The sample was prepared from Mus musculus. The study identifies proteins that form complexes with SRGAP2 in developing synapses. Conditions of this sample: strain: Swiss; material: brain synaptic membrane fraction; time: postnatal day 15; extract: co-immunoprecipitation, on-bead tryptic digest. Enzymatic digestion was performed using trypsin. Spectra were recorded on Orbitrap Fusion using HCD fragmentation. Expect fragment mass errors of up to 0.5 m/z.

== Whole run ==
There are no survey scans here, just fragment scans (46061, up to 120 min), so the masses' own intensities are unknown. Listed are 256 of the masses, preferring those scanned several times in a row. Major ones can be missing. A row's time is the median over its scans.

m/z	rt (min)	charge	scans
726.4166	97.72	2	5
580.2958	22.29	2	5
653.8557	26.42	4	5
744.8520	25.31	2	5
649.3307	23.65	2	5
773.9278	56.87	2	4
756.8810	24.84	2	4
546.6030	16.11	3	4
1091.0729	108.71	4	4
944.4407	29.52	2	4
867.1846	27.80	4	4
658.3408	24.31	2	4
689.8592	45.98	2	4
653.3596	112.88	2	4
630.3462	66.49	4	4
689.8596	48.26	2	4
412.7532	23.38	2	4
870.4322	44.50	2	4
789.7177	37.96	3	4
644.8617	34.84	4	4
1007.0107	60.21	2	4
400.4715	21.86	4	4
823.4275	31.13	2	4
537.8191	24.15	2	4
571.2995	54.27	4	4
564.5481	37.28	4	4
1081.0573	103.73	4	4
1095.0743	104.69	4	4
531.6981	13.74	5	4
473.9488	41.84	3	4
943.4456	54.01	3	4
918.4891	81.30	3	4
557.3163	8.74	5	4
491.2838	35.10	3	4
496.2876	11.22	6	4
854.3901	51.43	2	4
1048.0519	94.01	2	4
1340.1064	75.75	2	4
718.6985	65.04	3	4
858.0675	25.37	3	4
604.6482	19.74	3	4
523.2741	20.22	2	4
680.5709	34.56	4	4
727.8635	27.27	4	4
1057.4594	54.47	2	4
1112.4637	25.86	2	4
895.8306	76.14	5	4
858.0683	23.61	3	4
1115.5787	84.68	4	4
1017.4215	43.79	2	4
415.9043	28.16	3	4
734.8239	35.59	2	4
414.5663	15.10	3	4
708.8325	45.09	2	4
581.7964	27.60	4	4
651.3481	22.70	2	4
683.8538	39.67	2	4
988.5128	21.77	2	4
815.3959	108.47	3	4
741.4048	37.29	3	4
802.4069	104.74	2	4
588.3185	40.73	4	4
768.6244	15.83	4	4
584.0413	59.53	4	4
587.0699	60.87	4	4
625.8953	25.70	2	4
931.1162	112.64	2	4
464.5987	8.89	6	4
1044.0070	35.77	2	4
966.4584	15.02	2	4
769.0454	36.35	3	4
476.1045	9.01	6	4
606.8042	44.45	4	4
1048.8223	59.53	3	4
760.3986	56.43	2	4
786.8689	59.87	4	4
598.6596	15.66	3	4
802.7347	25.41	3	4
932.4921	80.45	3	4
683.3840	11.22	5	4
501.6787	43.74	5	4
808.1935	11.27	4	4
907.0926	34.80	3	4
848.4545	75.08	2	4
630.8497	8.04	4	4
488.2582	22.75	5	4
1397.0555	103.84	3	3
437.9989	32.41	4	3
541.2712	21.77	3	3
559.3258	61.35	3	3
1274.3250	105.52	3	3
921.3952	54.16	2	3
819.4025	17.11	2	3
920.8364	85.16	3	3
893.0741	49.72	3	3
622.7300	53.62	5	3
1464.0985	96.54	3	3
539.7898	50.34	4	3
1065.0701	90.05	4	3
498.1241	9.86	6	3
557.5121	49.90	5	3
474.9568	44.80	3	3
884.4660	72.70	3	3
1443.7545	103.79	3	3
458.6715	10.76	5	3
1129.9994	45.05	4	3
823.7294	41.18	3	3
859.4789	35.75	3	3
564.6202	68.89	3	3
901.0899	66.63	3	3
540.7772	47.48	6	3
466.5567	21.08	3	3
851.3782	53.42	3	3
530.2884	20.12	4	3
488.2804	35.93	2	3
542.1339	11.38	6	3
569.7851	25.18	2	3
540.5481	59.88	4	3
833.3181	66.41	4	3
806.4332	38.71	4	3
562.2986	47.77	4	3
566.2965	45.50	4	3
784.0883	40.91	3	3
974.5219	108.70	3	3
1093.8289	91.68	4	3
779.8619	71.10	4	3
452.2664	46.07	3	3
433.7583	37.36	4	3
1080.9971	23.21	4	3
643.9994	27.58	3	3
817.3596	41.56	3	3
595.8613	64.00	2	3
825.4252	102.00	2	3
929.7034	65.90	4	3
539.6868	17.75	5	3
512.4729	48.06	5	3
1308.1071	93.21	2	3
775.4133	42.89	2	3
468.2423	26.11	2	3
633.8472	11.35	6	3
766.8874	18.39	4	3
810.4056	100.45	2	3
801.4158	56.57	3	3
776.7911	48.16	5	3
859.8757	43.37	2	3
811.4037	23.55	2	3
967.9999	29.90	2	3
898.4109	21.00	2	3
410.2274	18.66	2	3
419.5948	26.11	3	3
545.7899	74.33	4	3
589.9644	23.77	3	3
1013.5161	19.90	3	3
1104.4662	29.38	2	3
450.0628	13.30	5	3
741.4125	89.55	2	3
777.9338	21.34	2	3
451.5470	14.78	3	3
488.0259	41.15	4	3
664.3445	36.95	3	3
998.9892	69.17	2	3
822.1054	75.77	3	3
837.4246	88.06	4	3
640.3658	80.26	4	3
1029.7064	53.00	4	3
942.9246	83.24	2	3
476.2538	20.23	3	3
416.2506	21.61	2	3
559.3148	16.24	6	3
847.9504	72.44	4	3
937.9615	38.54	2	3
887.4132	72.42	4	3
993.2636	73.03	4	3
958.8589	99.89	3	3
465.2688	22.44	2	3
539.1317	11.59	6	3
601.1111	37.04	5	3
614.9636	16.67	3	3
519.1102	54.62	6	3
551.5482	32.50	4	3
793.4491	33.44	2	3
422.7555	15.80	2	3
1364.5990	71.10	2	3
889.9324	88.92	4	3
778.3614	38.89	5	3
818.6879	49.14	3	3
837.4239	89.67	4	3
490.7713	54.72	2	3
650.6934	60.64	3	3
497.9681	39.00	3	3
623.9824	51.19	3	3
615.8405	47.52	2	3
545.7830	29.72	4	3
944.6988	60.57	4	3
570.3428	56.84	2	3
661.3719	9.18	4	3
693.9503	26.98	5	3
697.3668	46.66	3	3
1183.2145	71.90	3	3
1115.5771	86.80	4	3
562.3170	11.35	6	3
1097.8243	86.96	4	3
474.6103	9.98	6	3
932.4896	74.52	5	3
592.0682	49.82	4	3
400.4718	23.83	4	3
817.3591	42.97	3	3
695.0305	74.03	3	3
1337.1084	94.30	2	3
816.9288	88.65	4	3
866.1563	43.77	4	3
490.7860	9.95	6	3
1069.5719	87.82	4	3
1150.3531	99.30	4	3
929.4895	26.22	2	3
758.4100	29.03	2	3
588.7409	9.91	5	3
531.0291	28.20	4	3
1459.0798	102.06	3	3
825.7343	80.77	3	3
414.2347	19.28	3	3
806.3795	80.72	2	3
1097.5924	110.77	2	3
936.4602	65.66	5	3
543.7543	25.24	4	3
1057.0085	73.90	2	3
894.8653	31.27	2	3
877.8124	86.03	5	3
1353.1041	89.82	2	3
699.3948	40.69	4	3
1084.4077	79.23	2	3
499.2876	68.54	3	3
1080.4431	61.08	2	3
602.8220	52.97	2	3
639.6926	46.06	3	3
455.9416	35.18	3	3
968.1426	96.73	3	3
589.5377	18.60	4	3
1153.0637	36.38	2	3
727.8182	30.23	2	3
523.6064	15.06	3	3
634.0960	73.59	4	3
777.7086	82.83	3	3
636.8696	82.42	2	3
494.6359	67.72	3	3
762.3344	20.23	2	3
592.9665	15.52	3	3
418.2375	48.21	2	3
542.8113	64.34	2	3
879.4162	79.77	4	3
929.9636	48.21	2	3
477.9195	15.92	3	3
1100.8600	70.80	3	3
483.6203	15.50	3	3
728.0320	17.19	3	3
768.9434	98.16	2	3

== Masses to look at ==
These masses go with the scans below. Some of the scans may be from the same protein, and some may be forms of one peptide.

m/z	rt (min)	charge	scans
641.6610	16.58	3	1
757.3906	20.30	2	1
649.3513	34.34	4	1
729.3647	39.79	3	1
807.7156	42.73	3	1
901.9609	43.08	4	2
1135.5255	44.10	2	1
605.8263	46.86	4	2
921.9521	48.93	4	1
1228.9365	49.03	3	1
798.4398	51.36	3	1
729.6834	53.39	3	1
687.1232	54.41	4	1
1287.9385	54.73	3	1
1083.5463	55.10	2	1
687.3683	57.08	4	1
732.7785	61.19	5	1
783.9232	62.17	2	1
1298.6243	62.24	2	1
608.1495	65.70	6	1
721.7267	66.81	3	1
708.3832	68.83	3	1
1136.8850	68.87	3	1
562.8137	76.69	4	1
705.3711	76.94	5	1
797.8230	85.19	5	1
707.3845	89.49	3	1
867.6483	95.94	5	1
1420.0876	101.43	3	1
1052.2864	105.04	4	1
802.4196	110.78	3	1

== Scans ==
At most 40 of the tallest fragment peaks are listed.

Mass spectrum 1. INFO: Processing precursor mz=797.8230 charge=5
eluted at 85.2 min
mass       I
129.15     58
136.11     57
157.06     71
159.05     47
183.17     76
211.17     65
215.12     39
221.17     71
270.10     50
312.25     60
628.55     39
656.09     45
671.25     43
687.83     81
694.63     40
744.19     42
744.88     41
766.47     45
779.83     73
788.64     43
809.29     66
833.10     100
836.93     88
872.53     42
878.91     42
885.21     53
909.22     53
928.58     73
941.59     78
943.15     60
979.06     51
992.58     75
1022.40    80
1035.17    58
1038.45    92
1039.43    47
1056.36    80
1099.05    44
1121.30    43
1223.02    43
Fragment annotation: y10 (1038.45), b10 or b20++ (1056.36), y9 or b18++ (941.59), a2 or y1-H2O (157.06), b23+++ (809.29), b17++ (885.21), y10 13C (1039.43), y6 (671.25), y18++ (872.53)
Candidate: LAGTERDLEAISARVGELTQEANALAAGHPAQAPAINTR at M+2, probable
Protein: Spectrin beta chain (Sptbn2, Q68FG2)

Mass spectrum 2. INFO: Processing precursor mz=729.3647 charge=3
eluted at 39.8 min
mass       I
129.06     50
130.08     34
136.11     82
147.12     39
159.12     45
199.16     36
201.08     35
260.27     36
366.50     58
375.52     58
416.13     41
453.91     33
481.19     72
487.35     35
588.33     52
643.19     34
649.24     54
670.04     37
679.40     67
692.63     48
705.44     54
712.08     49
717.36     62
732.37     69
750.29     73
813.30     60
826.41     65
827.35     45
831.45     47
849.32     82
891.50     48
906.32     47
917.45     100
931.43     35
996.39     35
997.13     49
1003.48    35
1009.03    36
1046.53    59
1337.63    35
Fragment annotation: b10 (849.32), b9 (750.29), b6 (481.19), y6 (717.36), y9 (1046.53), b8 (649.24), y5 (588.33), y1-H2O (129.06), b11 (906.32), y1 (147.12), y2 (260.27), y4 (487.35), y8 (931.43), y12 (1337.63), b11++ (453.91)
Candidate: HAGAGSPATVGSM[Oxidation]DTLETVQLK, secure
Protein: Testis-specific Y-encoded-like protein 5 (Tspyl5, Q69ZB3)

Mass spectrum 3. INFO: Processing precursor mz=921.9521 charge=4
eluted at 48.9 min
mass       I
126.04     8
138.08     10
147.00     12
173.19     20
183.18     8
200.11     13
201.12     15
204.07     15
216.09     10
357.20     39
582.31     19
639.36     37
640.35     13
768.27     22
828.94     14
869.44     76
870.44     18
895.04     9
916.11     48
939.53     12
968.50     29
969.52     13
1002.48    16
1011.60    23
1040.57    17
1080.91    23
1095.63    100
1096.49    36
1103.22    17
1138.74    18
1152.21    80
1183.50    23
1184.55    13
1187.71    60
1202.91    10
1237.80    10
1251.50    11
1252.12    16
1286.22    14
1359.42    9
Fragment annotation: b22++ (1095.63), b23++ (1152.21), y9 (869.44), b24++ (1187.71), y3 (357.20), y7 (639.36), y10 (968.50), y12 (1183.50), b20++ (1011.60), b9-H2O or y8 (768.27), y6 (582.31), b24-H3PO4++ (1138.74), y9 13C (870.44), b23-H3PO4++ (1103.22), b2 (201.12), b26-H2O++ (1286.22), y10 13C (969.52), y7 13C (640.35), y12 13C (1184.55), y1 (147.00), b28+++ (939.53), b25++ (1251.50), b25-H3PO4++ (1202.91), b27++ or b28-H3PO4++ (1359.42)
Candidate: SLDGAAAAESTDRS[Phospho]PRPTSAPAIAQSQVTEGPGAPIK, uncertain; SLDGAAAAES[Phospho]TDRSPRPTSAPAIAQSQVTEGPGAPIK, outside chance; SLDGAAAAESTDRSPRPTS[Phospho]APAIAQSQVTEGPGAPIK, outside chance; SLDGAAAAESTDRSPRPT[Phospho]SAPAIAQSQVTEGPGAPIK, outside chance
Protein: Protein 4.1 (Epb41, P48193), if the peptide is right

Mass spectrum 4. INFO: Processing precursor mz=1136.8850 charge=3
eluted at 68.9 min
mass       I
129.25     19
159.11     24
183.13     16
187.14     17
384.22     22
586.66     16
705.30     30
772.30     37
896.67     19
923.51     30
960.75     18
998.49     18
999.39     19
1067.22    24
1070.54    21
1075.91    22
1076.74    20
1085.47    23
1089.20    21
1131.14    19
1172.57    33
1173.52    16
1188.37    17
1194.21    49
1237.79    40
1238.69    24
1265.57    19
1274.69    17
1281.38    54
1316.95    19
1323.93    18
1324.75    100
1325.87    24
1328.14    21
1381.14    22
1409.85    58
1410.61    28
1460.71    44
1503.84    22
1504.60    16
Fragment annotation: y26++ (1324.75), y28++ (1409.85), y25++ (1281.38), y23++ (1194.21), y24++ (1237.79), y8 (772.30), a2 (159.11), y11 (1085.47), y30++ (1503.84), y27++ (1381.14), b5-H2O (384.22), y21++ (1089.20), y10 (998.49), b2 (187.14)
Candidate: SVSGASTGLSSSPLSSPRSPVFSFSPEPGAGDEAR at M+1, probable
Protein: Serine/threonine-protein kinase BRSK1 (Brsk1, Q5RJI5)

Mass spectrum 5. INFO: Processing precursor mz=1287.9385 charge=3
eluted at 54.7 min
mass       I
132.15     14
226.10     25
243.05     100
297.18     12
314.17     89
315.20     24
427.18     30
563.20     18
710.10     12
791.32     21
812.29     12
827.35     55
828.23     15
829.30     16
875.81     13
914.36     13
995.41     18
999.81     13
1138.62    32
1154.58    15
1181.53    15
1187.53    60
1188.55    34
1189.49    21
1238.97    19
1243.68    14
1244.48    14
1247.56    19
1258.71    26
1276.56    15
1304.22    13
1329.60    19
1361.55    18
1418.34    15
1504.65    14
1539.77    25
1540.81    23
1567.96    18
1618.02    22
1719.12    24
Fragment annotation: b2 (243.05), b3 (314.17), y11 (1187.53), y11 13C (1188.55), b4 (427.18), y12 or b25-NH3++ (1258.71), y15 (1539.77), b2-NH3 (226.10), y15 13C (1540.81), y32++ (1618.02), y7 (791.32), y13 (1329.60), y5 (563.20)
Candidate: NQALNSTNGELNTDDPTAGHSNAPIAAPAEVEVADETK, probable
Protein: Casein kinase I isoform gamma-2 (Csnk1g2, Q8BVP5)

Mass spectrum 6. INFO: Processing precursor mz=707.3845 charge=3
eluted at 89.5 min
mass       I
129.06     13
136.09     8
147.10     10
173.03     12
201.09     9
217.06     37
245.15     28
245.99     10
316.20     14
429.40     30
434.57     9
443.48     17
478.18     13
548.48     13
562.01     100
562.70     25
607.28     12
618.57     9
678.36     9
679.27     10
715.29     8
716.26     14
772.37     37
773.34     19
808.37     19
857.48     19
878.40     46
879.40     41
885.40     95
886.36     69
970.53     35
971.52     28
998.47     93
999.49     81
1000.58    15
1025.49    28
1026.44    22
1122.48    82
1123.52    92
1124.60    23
Fragment annotation: y10++ (562.01), b9 (885.40), b10 (998.47), y10 (1122.48), b9 13C (886.36), y8 (878.40), b8 (772.37), y9 (1025.49), y9 13C (1026.44), b8 13C (773.34), b17++ (857.48), b9++ (443.48), b11++ (548.48), y1-H2O (129.06), y4 (478.18), a2 (173.03), y5 (607.28), y1 (147.10), y6 (678.36), b2 (201.09), y11++ (618.57), b7 (715.29)
Candidate: SLGRTAEGLLPFAEAEAFLK, secure
Protein: MAP7 domain-containing protein 1 (Map7d1, A2AJI0)

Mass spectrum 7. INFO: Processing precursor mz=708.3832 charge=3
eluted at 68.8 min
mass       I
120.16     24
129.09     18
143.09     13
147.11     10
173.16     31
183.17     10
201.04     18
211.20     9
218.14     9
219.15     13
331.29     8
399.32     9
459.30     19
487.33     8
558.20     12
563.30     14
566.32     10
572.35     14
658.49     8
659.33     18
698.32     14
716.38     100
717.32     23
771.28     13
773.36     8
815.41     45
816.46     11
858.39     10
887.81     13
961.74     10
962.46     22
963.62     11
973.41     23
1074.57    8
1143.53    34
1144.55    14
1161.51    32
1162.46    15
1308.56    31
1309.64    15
Fragment annotation: y8 (716.38), y9 (815.41), b11-H2O (1143.53), b11 (1161.51), a2 (173.16), b12 (1308.56), imm(F) (120.16), b9 (973.41), y8 13C (717.32), y10 (962.46), y5 (459.30), y7 (659.33), y1-H2O (129.09), b2 (201.04), b11 13C (1162.46), b12 13C (1309.64), b11-H2O++ (572.35), b11-H2O 13C (1144.55), y8-H2O (698.32), b7 (771.28), b18-H2O++ (887.81), y6 (558.20), y9 13C (816.46), y10 13C (963.62), y19++ (961.74), y1 (147.11), b8 (858.39), y2 (218.14), b9++ (487.33), b10 (1074.57), y3 (331.29)
Candidate: SLAERLTSDTSFVGTVGALAK, secure
Protein: Testis-specific Y-encoded-like protein 5 (Tspyl5, Q69ZB3)

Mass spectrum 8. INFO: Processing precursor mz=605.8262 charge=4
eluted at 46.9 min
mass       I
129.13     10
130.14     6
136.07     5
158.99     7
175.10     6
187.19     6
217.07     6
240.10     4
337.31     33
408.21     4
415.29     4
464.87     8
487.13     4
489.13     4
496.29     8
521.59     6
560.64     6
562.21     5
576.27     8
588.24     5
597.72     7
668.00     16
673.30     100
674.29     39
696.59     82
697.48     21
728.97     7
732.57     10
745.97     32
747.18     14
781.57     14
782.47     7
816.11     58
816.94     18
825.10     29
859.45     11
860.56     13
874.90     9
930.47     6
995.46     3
Fragment annotation: y5 (673.30), b13++ (696.59), b16-H2O++ (816.11), y5 13C (674.29), y5++ (337.31), b14++ (745.97), b16++ (825.10), b12++ (668.00), b15++ (781.57), y7 (859.45), a1 (129.13), b17++ (874.90), b9++ (496.29), b13+++ (464.87), y4 (576.27), imm(W) (158.99), y1 (175.10), y8 (930.47), y3 (489.13)
Candidate: RGRPAPLQDETLGVASVPSQWR, secure
Protein: Cytoplasmic dynein 2 intermediate chain 2 (Dync2i2, Q5U4F6)

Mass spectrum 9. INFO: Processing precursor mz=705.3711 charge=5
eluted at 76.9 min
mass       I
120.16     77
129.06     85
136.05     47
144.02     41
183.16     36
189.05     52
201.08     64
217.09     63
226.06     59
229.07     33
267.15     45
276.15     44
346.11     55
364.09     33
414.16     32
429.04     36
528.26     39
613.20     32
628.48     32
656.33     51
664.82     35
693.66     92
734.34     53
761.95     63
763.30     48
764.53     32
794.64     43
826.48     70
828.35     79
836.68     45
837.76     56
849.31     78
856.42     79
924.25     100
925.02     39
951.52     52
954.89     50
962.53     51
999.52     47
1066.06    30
Fragment annotation: y23+++ (924.25), y1-H2O (129.06), y7 (856.42), y21+++ (849.31), imm(F) (120.16), y14++ (826.48), y19+++ (761.95), b2 (217.09), y2-H2O (226.06), a2 (189.05), y5 (656.33), y16++ (954.89), imm(Y) (136.05), y4 (528.26), b3 (364.09)
Candidate: DTFFQNPQYVFEVKKPEDEVLISIQQRPK, probable
Protein: Calpain-5 (Capn5, O08688)

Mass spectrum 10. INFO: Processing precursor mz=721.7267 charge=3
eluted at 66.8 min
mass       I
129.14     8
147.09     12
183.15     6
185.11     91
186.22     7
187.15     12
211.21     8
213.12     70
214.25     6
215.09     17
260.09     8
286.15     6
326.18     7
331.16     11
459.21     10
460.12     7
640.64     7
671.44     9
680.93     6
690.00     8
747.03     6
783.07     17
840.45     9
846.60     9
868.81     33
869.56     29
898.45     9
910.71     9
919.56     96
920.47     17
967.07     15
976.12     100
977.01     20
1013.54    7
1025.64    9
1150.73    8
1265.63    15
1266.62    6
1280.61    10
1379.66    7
Fragment annotation: y18++ (976.12), y17++ (919.56), a2 (185.11), b2 (213.12), y16++ (868.81), y14++ (783.07), y11 or b12 (1265.63), y18-H2O++ (967.07), y1 (147.09), y3 (331.16), y4 (459.21), y19++ (1025.64), b9 or y8 (898.45), y17-H2O++ (910.71), y6 (671.44), y15++ (840.45), y10 or b11 (1150.73), y2 (260.09), y12++ (690.00), y1-H2O (129.14), b3 (326.18), b14++ (747.03), y12-H2O++ (680.93)
Candidate: IVITGDADIDHDQVLVQAIK, secure
Protein: Protein 4.1 (Epb41, P48193)

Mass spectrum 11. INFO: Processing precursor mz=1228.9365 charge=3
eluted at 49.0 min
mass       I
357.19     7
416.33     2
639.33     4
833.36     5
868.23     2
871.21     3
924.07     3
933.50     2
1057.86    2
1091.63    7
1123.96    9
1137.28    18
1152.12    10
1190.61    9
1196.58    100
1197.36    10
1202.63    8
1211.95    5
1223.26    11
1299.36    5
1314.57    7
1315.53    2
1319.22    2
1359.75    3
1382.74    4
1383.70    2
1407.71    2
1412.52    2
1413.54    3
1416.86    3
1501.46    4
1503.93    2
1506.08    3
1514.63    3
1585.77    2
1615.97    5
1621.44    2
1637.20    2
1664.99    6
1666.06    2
Fragment annotation: precursor-H3PO4+++ (1196.58), y23++ (1137.28), precursor-H2O+++ (1223.26), b23++ (1152.12), y34+++ (1123.96), b25-H3PO4++ (1202.63), b14-H3PO4 (1314.57), y3 (357.19), b34-H3PO4++ (1615.97), y30-H3PO4++ (1501.46), y14 (1382.74), b28-H3PO4++ (1359.75), b14 (1412.52), y18++ (868.23), b14-H3PO4 13C (1315.53), y14 13C (1383.70)
Candidate: SLDGAAAAESTDRS[Phospho]PRPTSAPAIAQSQVTEGPGAPIK, favoured; SLDGAAAAES[Phospho]TDRSPRPTSAPAIAQSQVTEGPGAPIK, outside chance; SLDGAAAAEST[Phospho]DRSPRPTSAPAIAQSQVTEGPGAPIK, outside chance
Protein: Protein 4.1 (Epb41, P48193)

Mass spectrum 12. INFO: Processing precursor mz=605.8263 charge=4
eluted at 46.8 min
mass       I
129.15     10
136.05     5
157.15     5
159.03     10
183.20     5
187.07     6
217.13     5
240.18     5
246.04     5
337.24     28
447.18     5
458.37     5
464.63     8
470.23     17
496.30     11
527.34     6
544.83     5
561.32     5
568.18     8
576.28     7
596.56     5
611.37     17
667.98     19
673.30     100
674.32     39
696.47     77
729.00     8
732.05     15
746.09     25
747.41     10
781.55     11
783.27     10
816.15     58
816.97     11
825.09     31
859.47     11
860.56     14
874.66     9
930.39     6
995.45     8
The same precursor as scan 8 and at about the same time. The peaks in common include that scan's b15++, b16++, b17++, y4, y5, y5++, y7 and y8.
Fragment annotation: y5 (673.30), b13++ (696.47), b16-H2O++ (816.15), y5 13C (674.32), b16++ (825.09), y5++ (337.24), b14++ (746.09), b12++ (667.98), b11++ (611.37), b15++ (781.55), y7 (859.47), b9++ (496.30), imm(W) (159.03), a1 (129.15), b17++ (874.66), b13+++ (464.63), y4 (576.28), y8 (930.39), y1-H2O (157.15)
Candidate: RGRPAPLQDETLGVASVPSQWR, probable
Protein: Cytoplasmic dynein 2 intermediate chain 2 (Dync2i2, Q5U4F6)

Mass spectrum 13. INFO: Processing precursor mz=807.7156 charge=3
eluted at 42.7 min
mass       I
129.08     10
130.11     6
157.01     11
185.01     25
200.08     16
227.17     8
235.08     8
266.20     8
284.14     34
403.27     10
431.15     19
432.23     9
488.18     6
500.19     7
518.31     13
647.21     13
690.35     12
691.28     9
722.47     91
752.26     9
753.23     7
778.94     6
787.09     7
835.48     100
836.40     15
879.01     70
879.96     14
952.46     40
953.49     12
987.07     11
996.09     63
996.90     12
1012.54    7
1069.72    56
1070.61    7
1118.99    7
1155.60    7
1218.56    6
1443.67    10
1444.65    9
Fragment annotation: y18++ (835.48), y16++ (722.47), y19++ (879.01), y21++ (996.09), y22++ (1069.72), b3 (284.14), b2 (185.01), b4 (431.15), b5 (518.31), b6-H2O (647.21), y8 (690.35), a2 (157.01), y1-H2O (129.08), y16 (1443.67), a4 (403.27), b7 (752.26), y4 (432.23), y16 13C (1444.65), b3-H2O (266.20), y23++ (1118.99), y17++ (787.09), b5-H2O (500.19), y13 (1218.56)
Candidate: SPVFSFSPEPGAGDEARGGGSPTSK, probable
Protein: Serine/threonine-protein kinase BRSK1 (Brsk1, Q5RJI5)

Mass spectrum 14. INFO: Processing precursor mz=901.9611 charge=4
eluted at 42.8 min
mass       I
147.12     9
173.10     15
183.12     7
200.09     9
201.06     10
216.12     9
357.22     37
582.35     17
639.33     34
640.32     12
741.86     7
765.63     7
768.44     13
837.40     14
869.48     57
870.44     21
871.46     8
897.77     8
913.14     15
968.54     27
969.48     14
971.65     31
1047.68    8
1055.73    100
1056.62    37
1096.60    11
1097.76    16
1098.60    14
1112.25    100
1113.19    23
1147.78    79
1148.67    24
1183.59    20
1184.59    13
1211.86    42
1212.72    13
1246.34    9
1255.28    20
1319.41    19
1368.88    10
Fragment annotation: b23++ (1112.25), b22++ (1055.73), b24++ (1147.78), y9 (869.48), b25++ (1211.86), y3 (357.22), y7 (639.33), b20++ (971.65), y10 (968.54), y9 13C (870.44), y12 (1183.59), b26++ (1255.28), b27++ (1319.41), y6 (582.35), b28+++ (913.14), a2 (173.10), b26+++ (837.40), y10 13C (969.48), y12 13C (1184.59), y8 (768.44), y7 13C (640.32), y11 (1096.60), b2 (201.06), b28++ (1368.88), y1 (147.12), b26-H2O++ (1246.34), precursor-H2O++++ (897.77), b23+++ (741.86), b24+++ (765.63), b2-H2O (183.12)
Candidate: SLDGAAAAESTDRSPRPTSAPAIAQSQVTEGPGAPIK, probable
Protein: Protein 4.1 (Epb41, P48193)

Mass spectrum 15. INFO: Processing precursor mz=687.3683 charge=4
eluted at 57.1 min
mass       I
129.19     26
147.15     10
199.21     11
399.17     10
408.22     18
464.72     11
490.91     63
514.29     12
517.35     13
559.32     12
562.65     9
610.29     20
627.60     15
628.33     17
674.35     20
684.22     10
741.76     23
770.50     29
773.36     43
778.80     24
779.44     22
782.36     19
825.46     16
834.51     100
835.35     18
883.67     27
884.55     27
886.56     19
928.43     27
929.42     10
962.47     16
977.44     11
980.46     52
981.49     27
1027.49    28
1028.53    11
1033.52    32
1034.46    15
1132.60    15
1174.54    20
Fragment annotation: b15++ (834.51), y10++ (490.91), y10 (980.46), b14++ (770.50), b9 (1027.49), y10 13C (981.49), b13++ (741.76), y6 (610.29), y8 (782.36), b11++ (628.33), y10-H2O (962.47), b15-H2O++ (825.46), b9 13C (1028.53), y1 (147.15)
Candidate: LSTHSPFRTLNIN[Deamidated]GQVPTGDGPPLVK, outside chance
Protein: Protein 4.1 (Epb41, P48193), if the peptide is right

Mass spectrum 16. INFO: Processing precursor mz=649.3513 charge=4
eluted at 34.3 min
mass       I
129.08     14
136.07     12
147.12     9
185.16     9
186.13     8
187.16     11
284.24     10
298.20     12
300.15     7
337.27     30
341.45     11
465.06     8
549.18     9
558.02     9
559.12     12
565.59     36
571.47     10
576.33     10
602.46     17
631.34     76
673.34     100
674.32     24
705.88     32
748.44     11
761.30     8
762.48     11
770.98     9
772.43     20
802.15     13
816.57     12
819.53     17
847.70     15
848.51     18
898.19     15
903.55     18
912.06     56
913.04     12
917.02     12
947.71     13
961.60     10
Fragment annotation: y7 (673.34), b16++ (912.06), b15+++ (565.59), b12++ (705.88), y7++ (337.27), y7 13C (674.32), y8 (772.43), b14++ (819.53), a1 or y1-H2O (129.08), b5++ (298.20), b13++ or b7-NH3 (762.48), b17++ (961.60), y6 (576.33), y1 (147.12)
Candidate: RLSTHSPFRTLNINGQVPTGDGVK, probable
Protein: a variant or close relative of Protein 4.1 (Epb41, P48193)

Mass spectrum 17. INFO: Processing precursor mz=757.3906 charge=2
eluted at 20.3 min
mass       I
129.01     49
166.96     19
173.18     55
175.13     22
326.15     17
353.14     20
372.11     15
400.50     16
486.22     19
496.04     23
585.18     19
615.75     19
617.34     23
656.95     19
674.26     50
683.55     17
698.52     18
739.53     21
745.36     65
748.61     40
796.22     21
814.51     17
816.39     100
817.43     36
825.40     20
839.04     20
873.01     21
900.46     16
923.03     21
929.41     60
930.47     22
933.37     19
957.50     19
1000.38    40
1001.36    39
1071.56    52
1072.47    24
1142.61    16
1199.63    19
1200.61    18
Fragment annotation: y10 (816.39), y9 (745.36), y11 (929.41), y13 (1071.56), y8 (674.26), a2 (129.01), precursor-H2O++ (748.61), y12 (1000.38), y10 13C (817.43), y13 13C (1072.47), y7 (617.34), y11 13C (930.47), y1 (175.13), b8 (585.18), y15 (1199.63), a7 (486.22), b9 (698.52), y15 13C (1200.61), y14 (1142.61), b5 (372.11)
Candidate: VGSAGAAALAAGGAGGAER, secure
Protein: Cytoplasmic dynein 2 intermediate chain 2 (Dync2i2, Q5U4F6)

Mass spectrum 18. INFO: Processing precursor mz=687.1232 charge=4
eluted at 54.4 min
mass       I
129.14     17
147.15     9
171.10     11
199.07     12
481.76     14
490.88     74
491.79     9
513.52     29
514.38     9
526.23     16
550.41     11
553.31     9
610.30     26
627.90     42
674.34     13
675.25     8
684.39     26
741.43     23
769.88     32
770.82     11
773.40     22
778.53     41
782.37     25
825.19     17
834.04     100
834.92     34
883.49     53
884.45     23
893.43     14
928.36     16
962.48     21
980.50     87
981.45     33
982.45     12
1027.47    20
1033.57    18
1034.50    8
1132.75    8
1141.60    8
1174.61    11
Fragment annotation: b15++ (834.04), y10 (980.50), y10++ (490.88), y9 (883.49), b11++ (627.90), y10 13C (981.45), b14++ (769.88), b12++ (684.39), y6 (610.30), y8 (782.37), b13++ (741.43), y9 13C (884.45), y10-H2O (962.48), b9 (1027.47), y1-H2O (129.14), b5 (526.23), b19+++ (674.34), y5 (553.31), y1 (147.15)
Candidate: LSTHSPFRTLNINGQVPTGDGPPLVK, secure
Protein: Protein 4.1 (Epb41, P48193)

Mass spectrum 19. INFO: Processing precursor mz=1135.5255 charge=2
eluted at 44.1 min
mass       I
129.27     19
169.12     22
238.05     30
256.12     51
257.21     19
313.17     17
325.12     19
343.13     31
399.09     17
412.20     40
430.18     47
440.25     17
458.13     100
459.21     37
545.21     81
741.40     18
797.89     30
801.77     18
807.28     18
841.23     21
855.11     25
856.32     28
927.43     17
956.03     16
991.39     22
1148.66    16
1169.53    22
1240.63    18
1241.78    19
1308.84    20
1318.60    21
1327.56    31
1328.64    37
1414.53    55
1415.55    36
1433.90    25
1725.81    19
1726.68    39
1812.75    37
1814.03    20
Fragment annotation: y5 (458.13), y6 (545.21), b14 (1414.53), b18 (1812.75), y5 13C (459.21), b14 13C (1415.55), y4-H2O (343.13), b13 (1327.56), b16-H2O++ (797.89), y9 (856.32), b11 (1169.53), b20++ (991.39), b17 (1725.81), y8-H2O (741.40), b16++ (807.28), b12 (1240.63), y5-H2O (440.25)
Candidate: TGSLSDYSRSDASSPTISPASSP, probable
Protein: Krueppel-like factor 13 (Klf13, Q9JJZ6)

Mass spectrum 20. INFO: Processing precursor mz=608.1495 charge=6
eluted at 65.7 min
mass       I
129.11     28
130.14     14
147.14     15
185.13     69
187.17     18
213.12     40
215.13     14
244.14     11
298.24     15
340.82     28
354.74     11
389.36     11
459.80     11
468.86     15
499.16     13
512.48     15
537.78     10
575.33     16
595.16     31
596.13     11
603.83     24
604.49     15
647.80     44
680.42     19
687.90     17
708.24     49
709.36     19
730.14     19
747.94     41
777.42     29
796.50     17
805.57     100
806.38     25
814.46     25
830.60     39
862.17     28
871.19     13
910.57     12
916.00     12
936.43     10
Fragment annotation: a2 (185.13), y17+++ (647.80), b2 (213.12), y7 (777.42), y1-H2O (129.11), y6++ (340.82), y14++ (814.46), y6 (680.42), y1 (147.14), a3 (298.24), y15++ (871.19), y7++ (389.36)
Candidate: IVITGDADIDHDQVLVQAIKEAKEQHPDMSVTK, probable
Protein: Protein 4.1 (Epb41, P48193)

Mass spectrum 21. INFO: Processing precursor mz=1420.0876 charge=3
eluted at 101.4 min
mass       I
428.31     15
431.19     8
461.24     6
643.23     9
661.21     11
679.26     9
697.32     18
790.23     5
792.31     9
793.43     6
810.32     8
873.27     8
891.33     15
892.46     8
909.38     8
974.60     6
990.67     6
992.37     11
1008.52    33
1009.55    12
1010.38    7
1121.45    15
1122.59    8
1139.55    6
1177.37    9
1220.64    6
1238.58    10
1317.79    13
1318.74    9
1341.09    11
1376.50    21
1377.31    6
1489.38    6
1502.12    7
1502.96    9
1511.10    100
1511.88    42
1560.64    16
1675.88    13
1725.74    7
Fragment annotation: -
Candidate: unassigned

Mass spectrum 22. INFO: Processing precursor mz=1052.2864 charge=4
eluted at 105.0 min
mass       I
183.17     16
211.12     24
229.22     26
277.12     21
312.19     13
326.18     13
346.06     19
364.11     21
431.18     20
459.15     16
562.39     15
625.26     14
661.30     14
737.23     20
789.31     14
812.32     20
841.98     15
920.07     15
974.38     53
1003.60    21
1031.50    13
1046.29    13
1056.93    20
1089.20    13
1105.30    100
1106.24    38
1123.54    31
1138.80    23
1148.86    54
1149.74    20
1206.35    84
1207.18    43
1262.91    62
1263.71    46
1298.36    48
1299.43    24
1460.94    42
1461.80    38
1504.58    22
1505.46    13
Fragment annotation: y20++ (1105.30), y22++ (1206.35), y23++ (1262.91), y21++ (1148.86), y27+++ (974.38), y24++ (1298.36), y27++ (1460.94), y32+++ (1138.80), y28++ (1504.58), y28+++ (1003.60), b2 (277.12), b3 (364.11), y19++ (1056.93), y20+++ (737.23), b3-H2O (346.06), b4-H2O or y8++ (459.15), y16++ (920.07), b6-H2O (661.30), y7 (789.31)
Candidate: FESITTNGDSFSPDLALDSPGTDHFVIIAQLKEEVATLK, probable
Protein: Protein FAM76A (Fam76a, Q922G2)

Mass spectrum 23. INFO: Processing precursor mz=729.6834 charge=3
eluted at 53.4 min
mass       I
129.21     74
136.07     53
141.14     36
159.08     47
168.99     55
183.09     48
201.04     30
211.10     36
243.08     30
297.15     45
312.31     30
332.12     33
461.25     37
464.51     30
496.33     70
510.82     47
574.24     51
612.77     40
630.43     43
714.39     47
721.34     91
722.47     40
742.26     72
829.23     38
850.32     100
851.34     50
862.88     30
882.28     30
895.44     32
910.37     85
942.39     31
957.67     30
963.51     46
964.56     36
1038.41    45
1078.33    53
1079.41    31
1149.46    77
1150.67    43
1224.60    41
Fragment annotation: y7 (850.32), y6 (721.34), b8 (910.37), y10 (1149.46), b6 (742.26), imm(Y) (136.07), y5 (574.24), y7 13C (851.34), y8 (963.51), b9 (1038.41), b11 (1224.60), y6 13C (722.47), b11++ (612.77), y4 (461.25), y8 13C (964.56), y3 (332.12), b5-H2O++ (312.31)
Candidate: SYRSM[Oxidation]TPAQADLEFLENAK, secure
Protein: Protein 4.1 (Epb41, P48193)

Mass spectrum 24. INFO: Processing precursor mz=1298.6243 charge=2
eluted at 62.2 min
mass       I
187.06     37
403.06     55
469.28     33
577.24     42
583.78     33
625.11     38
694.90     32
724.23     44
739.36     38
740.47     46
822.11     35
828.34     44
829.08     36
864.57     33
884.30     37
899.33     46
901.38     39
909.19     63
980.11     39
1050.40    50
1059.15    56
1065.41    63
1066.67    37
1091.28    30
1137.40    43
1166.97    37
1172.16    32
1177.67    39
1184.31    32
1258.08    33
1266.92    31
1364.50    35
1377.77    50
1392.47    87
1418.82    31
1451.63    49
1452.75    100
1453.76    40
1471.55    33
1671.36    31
Fragment annotation: y8 (909.19), b10 (899.33), y6 (724.23), b9 (828.34), y5 (577.24), b8-H2O (739.36)
Candidate: TVQTAAANAASTAATSAAQNAFKGNQM, uncertain
Protein: Secretory carrier-associated membrane protein 1 (Scamp1, Q8K021), if the peptide is right

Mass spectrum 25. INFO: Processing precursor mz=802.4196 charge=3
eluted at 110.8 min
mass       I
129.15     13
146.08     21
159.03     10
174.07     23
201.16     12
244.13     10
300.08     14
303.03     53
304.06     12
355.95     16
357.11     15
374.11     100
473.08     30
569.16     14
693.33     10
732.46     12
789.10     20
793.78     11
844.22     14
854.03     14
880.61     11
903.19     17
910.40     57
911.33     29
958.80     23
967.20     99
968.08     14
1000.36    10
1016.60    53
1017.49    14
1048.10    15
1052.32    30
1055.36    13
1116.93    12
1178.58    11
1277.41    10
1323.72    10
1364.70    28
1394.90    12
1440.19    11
Fragment annotation: b3 (374.11), y16++ (967.20), y15++ (910.40), b2 (303.03), y17++ (1016.60), y18++ or b18++ (1052.32), b4 (473.08), y11 (1364.70), b1 (174.07), a1 (146.08), y13++ (789.10), y1-H2O (129.15), y12++ (732.46), y19++ (1116.93), y9 (1178.58), y5 (693.33)
Candidate: [Acetyl]-MEAVLNELVSVEDLKNFERK, secure
Protein: Mitochondrial fission 1 protein (Fis1, Q9CQ92)

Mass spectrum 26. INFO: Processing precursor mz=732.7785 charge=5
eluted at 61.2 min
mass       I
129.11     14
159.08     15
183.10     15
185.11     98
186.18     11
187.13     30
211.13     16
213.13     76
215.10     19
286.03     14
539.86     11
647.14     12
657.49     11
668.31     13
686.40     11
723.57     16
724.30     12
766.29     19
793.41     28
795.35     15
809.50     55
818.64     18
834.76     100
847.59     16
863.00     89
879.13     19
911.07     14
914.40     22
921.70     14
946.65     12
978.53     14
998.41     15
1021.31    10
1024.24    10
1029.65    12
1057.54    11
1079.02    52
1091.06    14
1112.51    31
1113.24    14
Relative to scan 20, the neutral mass is about 16.00 Da heavier. Shared peaks include that scan's b2. Shifted by that mass, divided by the ion's charge: scan 20's y7 to 793.41, y15++ to 879.13.
Fragment annotation: a2 (185.11), b2 (213.13), y29+++ (1079.02), y30+++ (1112.51), y7 (793.41), y16++ (914.40), y15++ (879.13), y19+++ (723.57), y24+++ (921.70), y1-H2O (129.11), b25+++ (911.07), y17++ (978.53), y27+++ or b28-H2O+++ (1021.31)
Candidate: IVITGDADIDHDQVLVQAIKEAKEQHPDM[Oxidation]SVTK, probable
Protein: Protein 4.1 (Epb41, P48193)

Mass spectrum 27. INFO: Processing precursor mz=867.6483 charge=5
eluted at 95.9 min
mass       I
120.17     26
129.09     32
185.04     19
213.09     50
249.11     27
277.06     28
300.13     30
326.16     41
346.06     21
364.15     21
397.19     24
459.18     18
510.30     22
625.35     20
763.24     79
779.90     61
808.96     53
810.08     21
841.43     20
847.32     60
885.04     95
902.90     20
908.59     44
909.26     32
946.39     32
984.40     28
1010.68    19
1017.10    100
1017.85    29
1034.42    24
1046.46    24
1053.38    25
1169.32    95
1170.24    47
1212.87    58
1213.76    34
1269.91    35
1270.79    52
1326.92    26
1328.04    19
Relative to scan 22, this peptide measures about 128.09 Da heavier. The peaks in common include that scan's b2 and b3. Shifted by that mass, divided by the ion's charge: that scan's y20++ to 1169.32 (y21++ here), y20+++ to 779.90 (y21+++ here), y21++ to 1212.87 (y22++ here), y27+++ to 1017.10 (y28+++ here).
Fragment annotation: y28+++ (1017.10), y21++ (1169.32), y24+++ (885.04), y21+++ (779.90), y23+++ (847.32), y22++ (1212.87), y22+++ (808.96), y25+++ (908.59), y1-H2O (129.09), y26+++ (946.39), b2 (277.06), a2 (249.11), y24++ or b25++ (1326.92), imm(F) (120.17), b7++ (397.19), b10-H2O (1034.42), b3 (364.15), b3-H2O (346.06), b4-H2O or y8++ (459.18)
Candidate: FESITTNGDSFSPDLALDSPGTDHFVIIAQLKEEVATLKK, probable
Protein: Protein FAM76A (Fam76a, Q922G2)

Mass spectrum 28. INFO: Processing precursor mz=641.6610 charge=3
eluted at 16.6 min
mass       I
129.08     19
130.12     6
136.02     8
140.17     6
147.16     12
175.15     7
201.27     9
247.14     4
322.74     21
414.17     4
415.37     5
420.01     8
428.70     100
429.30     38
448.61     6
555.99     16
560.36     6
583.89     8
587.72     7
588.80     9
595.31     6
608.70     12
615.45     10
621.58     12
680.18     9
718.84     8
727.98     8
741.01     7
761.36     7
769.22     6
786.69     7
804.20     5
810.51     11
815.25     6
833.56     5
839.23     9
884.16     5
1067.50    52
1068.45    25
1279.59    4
Fragment annotation: b9++ or y7++ (428.70), b11 (1067.50), y5++ (322.74), y15+++ (555.99), b16++ or y7-NH3 (839.23), b9-NH3++ or y7-H2O++ (420.01), b17+++ (583.89), b15++ (761.36), y1 (175.15), y14++ (769.22), y15++ (833.56), b13 (1279.59)
Candidate: AADERGLAAPDPDLERAR, probable
Protein: Testis-specific Y-encoded-like protein 5 (Tspyl5, Q69ZB3)

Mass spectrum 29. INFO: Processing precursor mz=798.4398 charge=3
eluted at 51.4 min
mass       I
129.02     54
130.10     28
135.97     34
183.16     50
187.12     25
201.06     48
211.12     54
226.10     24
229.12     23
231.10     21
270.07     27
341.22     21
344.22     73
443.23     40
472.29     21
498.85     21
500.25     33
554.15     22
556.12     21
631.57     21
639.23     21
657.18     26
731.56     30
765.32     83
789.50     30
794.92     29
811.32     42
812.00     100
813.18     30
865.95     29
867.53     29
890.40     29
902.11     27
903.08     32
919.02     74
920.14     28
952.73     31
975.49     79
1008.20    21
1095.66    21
Fragment annotation: y17++ (975.49), b3 (344.22), b2-H2O (211.12), a2 (201.06), y14++ (811.32), b4 (443.23), y4 (500.25), b8 (867.53), b2 (229.12), b17+++ (631.57), y9 (1095.66), y8++ (498.85)
Candidate: DLDVITIPSKDVVMVHEPKQK at M+2, secure
Protein: Kinesin-like protein KIF2A (Kif2a, P28740)

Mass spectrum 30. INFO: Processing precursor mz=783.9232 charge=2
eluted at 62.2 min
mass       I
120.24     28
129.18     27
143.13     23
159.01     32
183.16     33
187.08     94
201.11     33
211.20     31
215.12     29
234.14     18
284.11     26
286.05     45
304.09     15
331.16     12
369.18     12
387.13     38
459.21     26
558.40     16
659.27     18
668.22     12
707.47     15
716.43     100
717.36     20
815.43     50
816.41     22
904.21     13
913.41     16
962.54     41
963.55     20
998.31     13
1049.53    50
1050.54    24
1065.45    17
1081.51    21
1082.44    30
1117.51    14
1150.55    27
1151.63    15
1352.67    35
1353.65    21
Relative to scan 7, the neutral mass is about 556.30 Da lighter. Recurring here: scan 7's y3, y5, y6, y7, y8, y9 and y10. Moved by the same mass: scan 7's b7 to 215.12 (b2 here).
Fragment annotation: y8 (716.43), a2 (187.08), y9 (815.43), y11 (1049.53), y10 (962.54), y14 (1352.67), y2-NH3 (201.11), b2 (215.12), imm(F) (120.24), y12 (1150.55), b3-H2O (284.11), y5 (459.21), y11 13C (1050.54), y9 13C (816.41), y14 13C (1353.65), y8 13C (717.36), y10 13C (963.55), y7 (659.27), y6 (558.40), y12 13C (1151.63), y3 (331.16)
Candidate: LTSDTSFVGTVGALAK, secure
Protein: Testis-specific Y-encoded-like protein 5 (Tspyl5, Q69ZB3)

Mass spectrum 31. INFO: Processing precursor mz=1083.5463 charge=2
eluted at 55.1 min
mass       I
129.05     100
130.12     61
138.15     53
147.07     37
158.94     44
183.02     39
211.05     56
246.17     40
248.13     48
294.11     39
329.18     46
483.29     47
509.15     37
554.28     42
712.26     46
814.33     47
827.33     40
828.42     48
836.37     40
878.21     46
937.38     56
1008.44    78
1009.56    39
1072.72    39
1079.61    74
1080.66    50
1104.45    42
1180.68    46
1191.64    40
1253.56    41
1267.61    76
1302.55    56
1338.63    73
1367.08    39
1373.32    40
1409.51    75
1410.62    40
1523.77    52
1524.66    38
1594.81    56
Fragment annotation: y1-H2O (129.05), y10 (1008.44), y13 (1267.61), y15 (1409.51), y11 (1079.61), y14 (1338.63), y9 (937.38), y17 (1594.81), y16 (1523.77), y11 13C (1080.66), b9 (828.42), b5-H2O (483.29), b3 (329.18), y12 (1180.68), b6-H2O (554.28), y15 13C (1410.62), y8 (836.37), b2-H2O (183.02), y10 13C (1009.56), y2 (294.11), y16 13C (1524.66), y1 (147.07)
Candidate: TVQTAAANAASTAATSAAQNAFK, secure
Protein: Secretory carrier-associated membrane protein 1 (Scamp1, Q8K021)

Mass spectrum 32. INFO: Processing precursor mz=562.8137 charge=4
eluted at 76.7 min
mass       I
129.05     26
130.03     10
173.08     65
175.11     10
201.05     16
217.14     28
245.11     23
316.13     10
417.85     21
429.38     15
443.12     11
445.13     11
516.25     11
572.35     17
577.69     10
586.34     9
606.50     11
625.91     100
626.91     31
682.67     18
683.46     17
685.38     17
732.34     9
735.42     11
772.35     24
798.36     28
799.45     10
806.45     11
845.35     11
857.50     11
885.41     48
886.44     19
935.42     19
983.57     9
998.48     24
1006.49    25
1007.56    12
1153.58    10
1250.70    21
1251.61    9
Relative to scan 6, this peptide measures about 128.09 Da heavier. The peaks in common include scan 6's b2, b8, b9, b9++, b10 and b17++. Moved by the same mass: that scan's y5 to 735.42 (y6 here), y6 to 806.45 (y7 here), y8 to 1006.49 (y9 here), y9 to 1153.58 (y10 here), y10 to 1250.70 (y11 here).
Fragment annotation: y11++ (625.91), a2 (173.08), b9 (885.41), y1-H2O (129.05), y9 (1006.49), b8 (772.35), b10 (998.48), y11 (1250.70), y11+++ (417.85), b9 13C (886.44), y8 (935.42), y12++ (682.67), b2 (201.05), y9 13C (1007.56), b17++ (857.50), y7 (806.45), y6 (735.42), b9++ (443.12), y10 (1153.58), y10++ (577.69), b6 (586.34), y11 13C (1251.61)
Candidate: SLGRTAEGLLPFAEAEAFLKK, secure
Protein: MAP7 domain-containing protein 1 (Map7d1, A2AJI0)

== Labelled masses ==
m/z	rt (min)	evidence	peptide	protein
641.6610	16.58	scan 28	AADERGLAAPDPDLERAR	Tspyl5
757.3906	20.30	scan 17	VGSAGAAALAAGGAGGAER	Dync2i2
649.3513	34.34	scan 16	RLSTHSPFRTLNINGQVPTGDGVK	a variant or close relative of Epb41
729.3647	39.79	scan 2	HAGAGSPATVGSM[Oxidation]DTLETVQLK	Tspyl5
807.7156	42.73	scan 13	SPVFSFSPEPGAGDEARGGGSPTSK	Brsk1
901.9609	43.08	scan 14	SLDGAAAAESTDRSPRPTSAPAIAQSQVTEGPGAPIK	Epb41
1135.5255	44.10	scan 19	TGSLSDYSRSDASSPTISPASSP	Klf13
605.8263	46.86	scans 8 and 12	RGRPAPLQDETLGVASVPSQWR	Dync2i2
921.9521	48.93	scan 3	SLDGAAAAESTDRS[Phospho]PRPTSAPAIAQSQVTEGPGAPIK (only a guess)	Epb41, if the peptide is right
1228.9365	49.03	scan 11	SLDGAAAAESTDRS[Phospho]PRPTSAPAIAQSQVTEGPGAPIK (site uncertain)	Epb41
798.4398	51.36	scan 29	DLDVITIPSKDVVMVHEPKQK at M+2	Kif2a
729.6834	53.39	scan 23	SYRSM[Oxidation]TPAQADLEFLENAK	Epb41
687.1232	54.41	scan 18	LSTHSPFRTLNINGQVPTGDGPPLVK	Epb41
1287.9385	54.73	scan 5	NQALNSTNGELNTDDPTAGHSNAPIAAPAEVEVADETK	Csnk1g2
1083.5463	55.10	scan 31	TVQTAAANAASTAATSAAQNAFK	Scamp1
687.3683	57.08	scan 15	LSTHSPFRTLNIN[Deamidated]GQVPTGDGPPLVK (only a guess)	Epb41, if the peptide is right
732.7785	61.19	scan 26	IVITGDADIDHDQVLVQAIKEAKEQHPDM[Oxidation]SVTK	Epb41
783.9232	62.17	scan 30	LTSDTSFVGTVGALAK	Tspyl5
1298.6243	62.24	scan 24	TVQTAAANAASTAATSAAQNAFKGNQM (uncertain)	Scamp1, if the peptide is right
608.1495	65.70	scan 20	IVITGDADIDHDQVLVQAIKEAKEQHPDMSVTK	Epb41
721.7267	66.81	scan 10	IVITGDADIDHDQVLVQAIK	Epb41
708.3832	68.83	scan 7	SLAERLTSDTSFVGTVGALAK	Tspyl5
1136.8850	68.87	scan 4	SVSGASTGLSSSPLSSPRSPVFSFSPEPGAGDEAR at M+1	Brsk1
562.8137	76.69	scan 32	SLGRTAEGLLPFAEAEAFLKK	Map7d1
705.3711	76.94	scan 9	DTFFQNPQYVFEVKKPEDEVLISIQQRPK	Capn5
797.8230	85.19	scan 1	LAGTERDLEAISARVGELTQEANALAAGHPAQAPAINTR at M+2	Sptbn2
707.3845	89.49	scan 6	SLGRTAEGLLPFAEAEAFLK	Map7d1
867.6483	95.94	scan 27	FESITTNGDSFSPDLALDSPGTDHFVIIAQLKEEVATLKK	Fam76a
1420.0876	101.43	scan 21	not assigned	-
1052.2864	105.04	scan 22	FESITTNGDSFSPDLALDSPGTDHFVIIAQLKEEVATLK	Fam76a
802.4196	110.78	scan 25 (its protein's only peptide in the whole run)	[Acetyl]-MEAVLNELVSVEDLKNFERK	Fis1 (rests on one peptide)

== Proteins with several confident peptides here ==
- Scans 2, 7, 28 and 30: 4 peptides of Testis-specific Y-encoded-like protein 5 (Tspyl5, Q69ZB3). These scans cover residues 87-125 and 184-205 of its 406 residues.
- Scans 4 and 13: 2 peptides of Serine/threonine-protein kinase BRSK1 (Brsk1, Q5RJI5). These scans cover residues 432-474 of its 778 residues.
- Scans 6 and 32: 2 peptides of MAP7 domain-containing protein 1 (Map7d1, A2AJI0). These scans cover residues 814-834 of its 846 residues.
- Scans 8, 12 and 17: 2 peptides of Cytoplasmic dynein 2 intermediate chain 2 (Dync2i2, Q5U4F6). These scans cover residues 13-53 of its 537 residues.
- Scans 10, 11, 14, 16, 18, 20, 23 and 26: 6 peptides of Protein 4.1 (Epb41, P48193) or of its close relatives. Scans 3 and 15 may belong here too.
- Scans 22 and 27: 2 peptides of Protein FAM76A (Fam76a, Q922G2). These scans cover residues 191-230 of its 307 residues.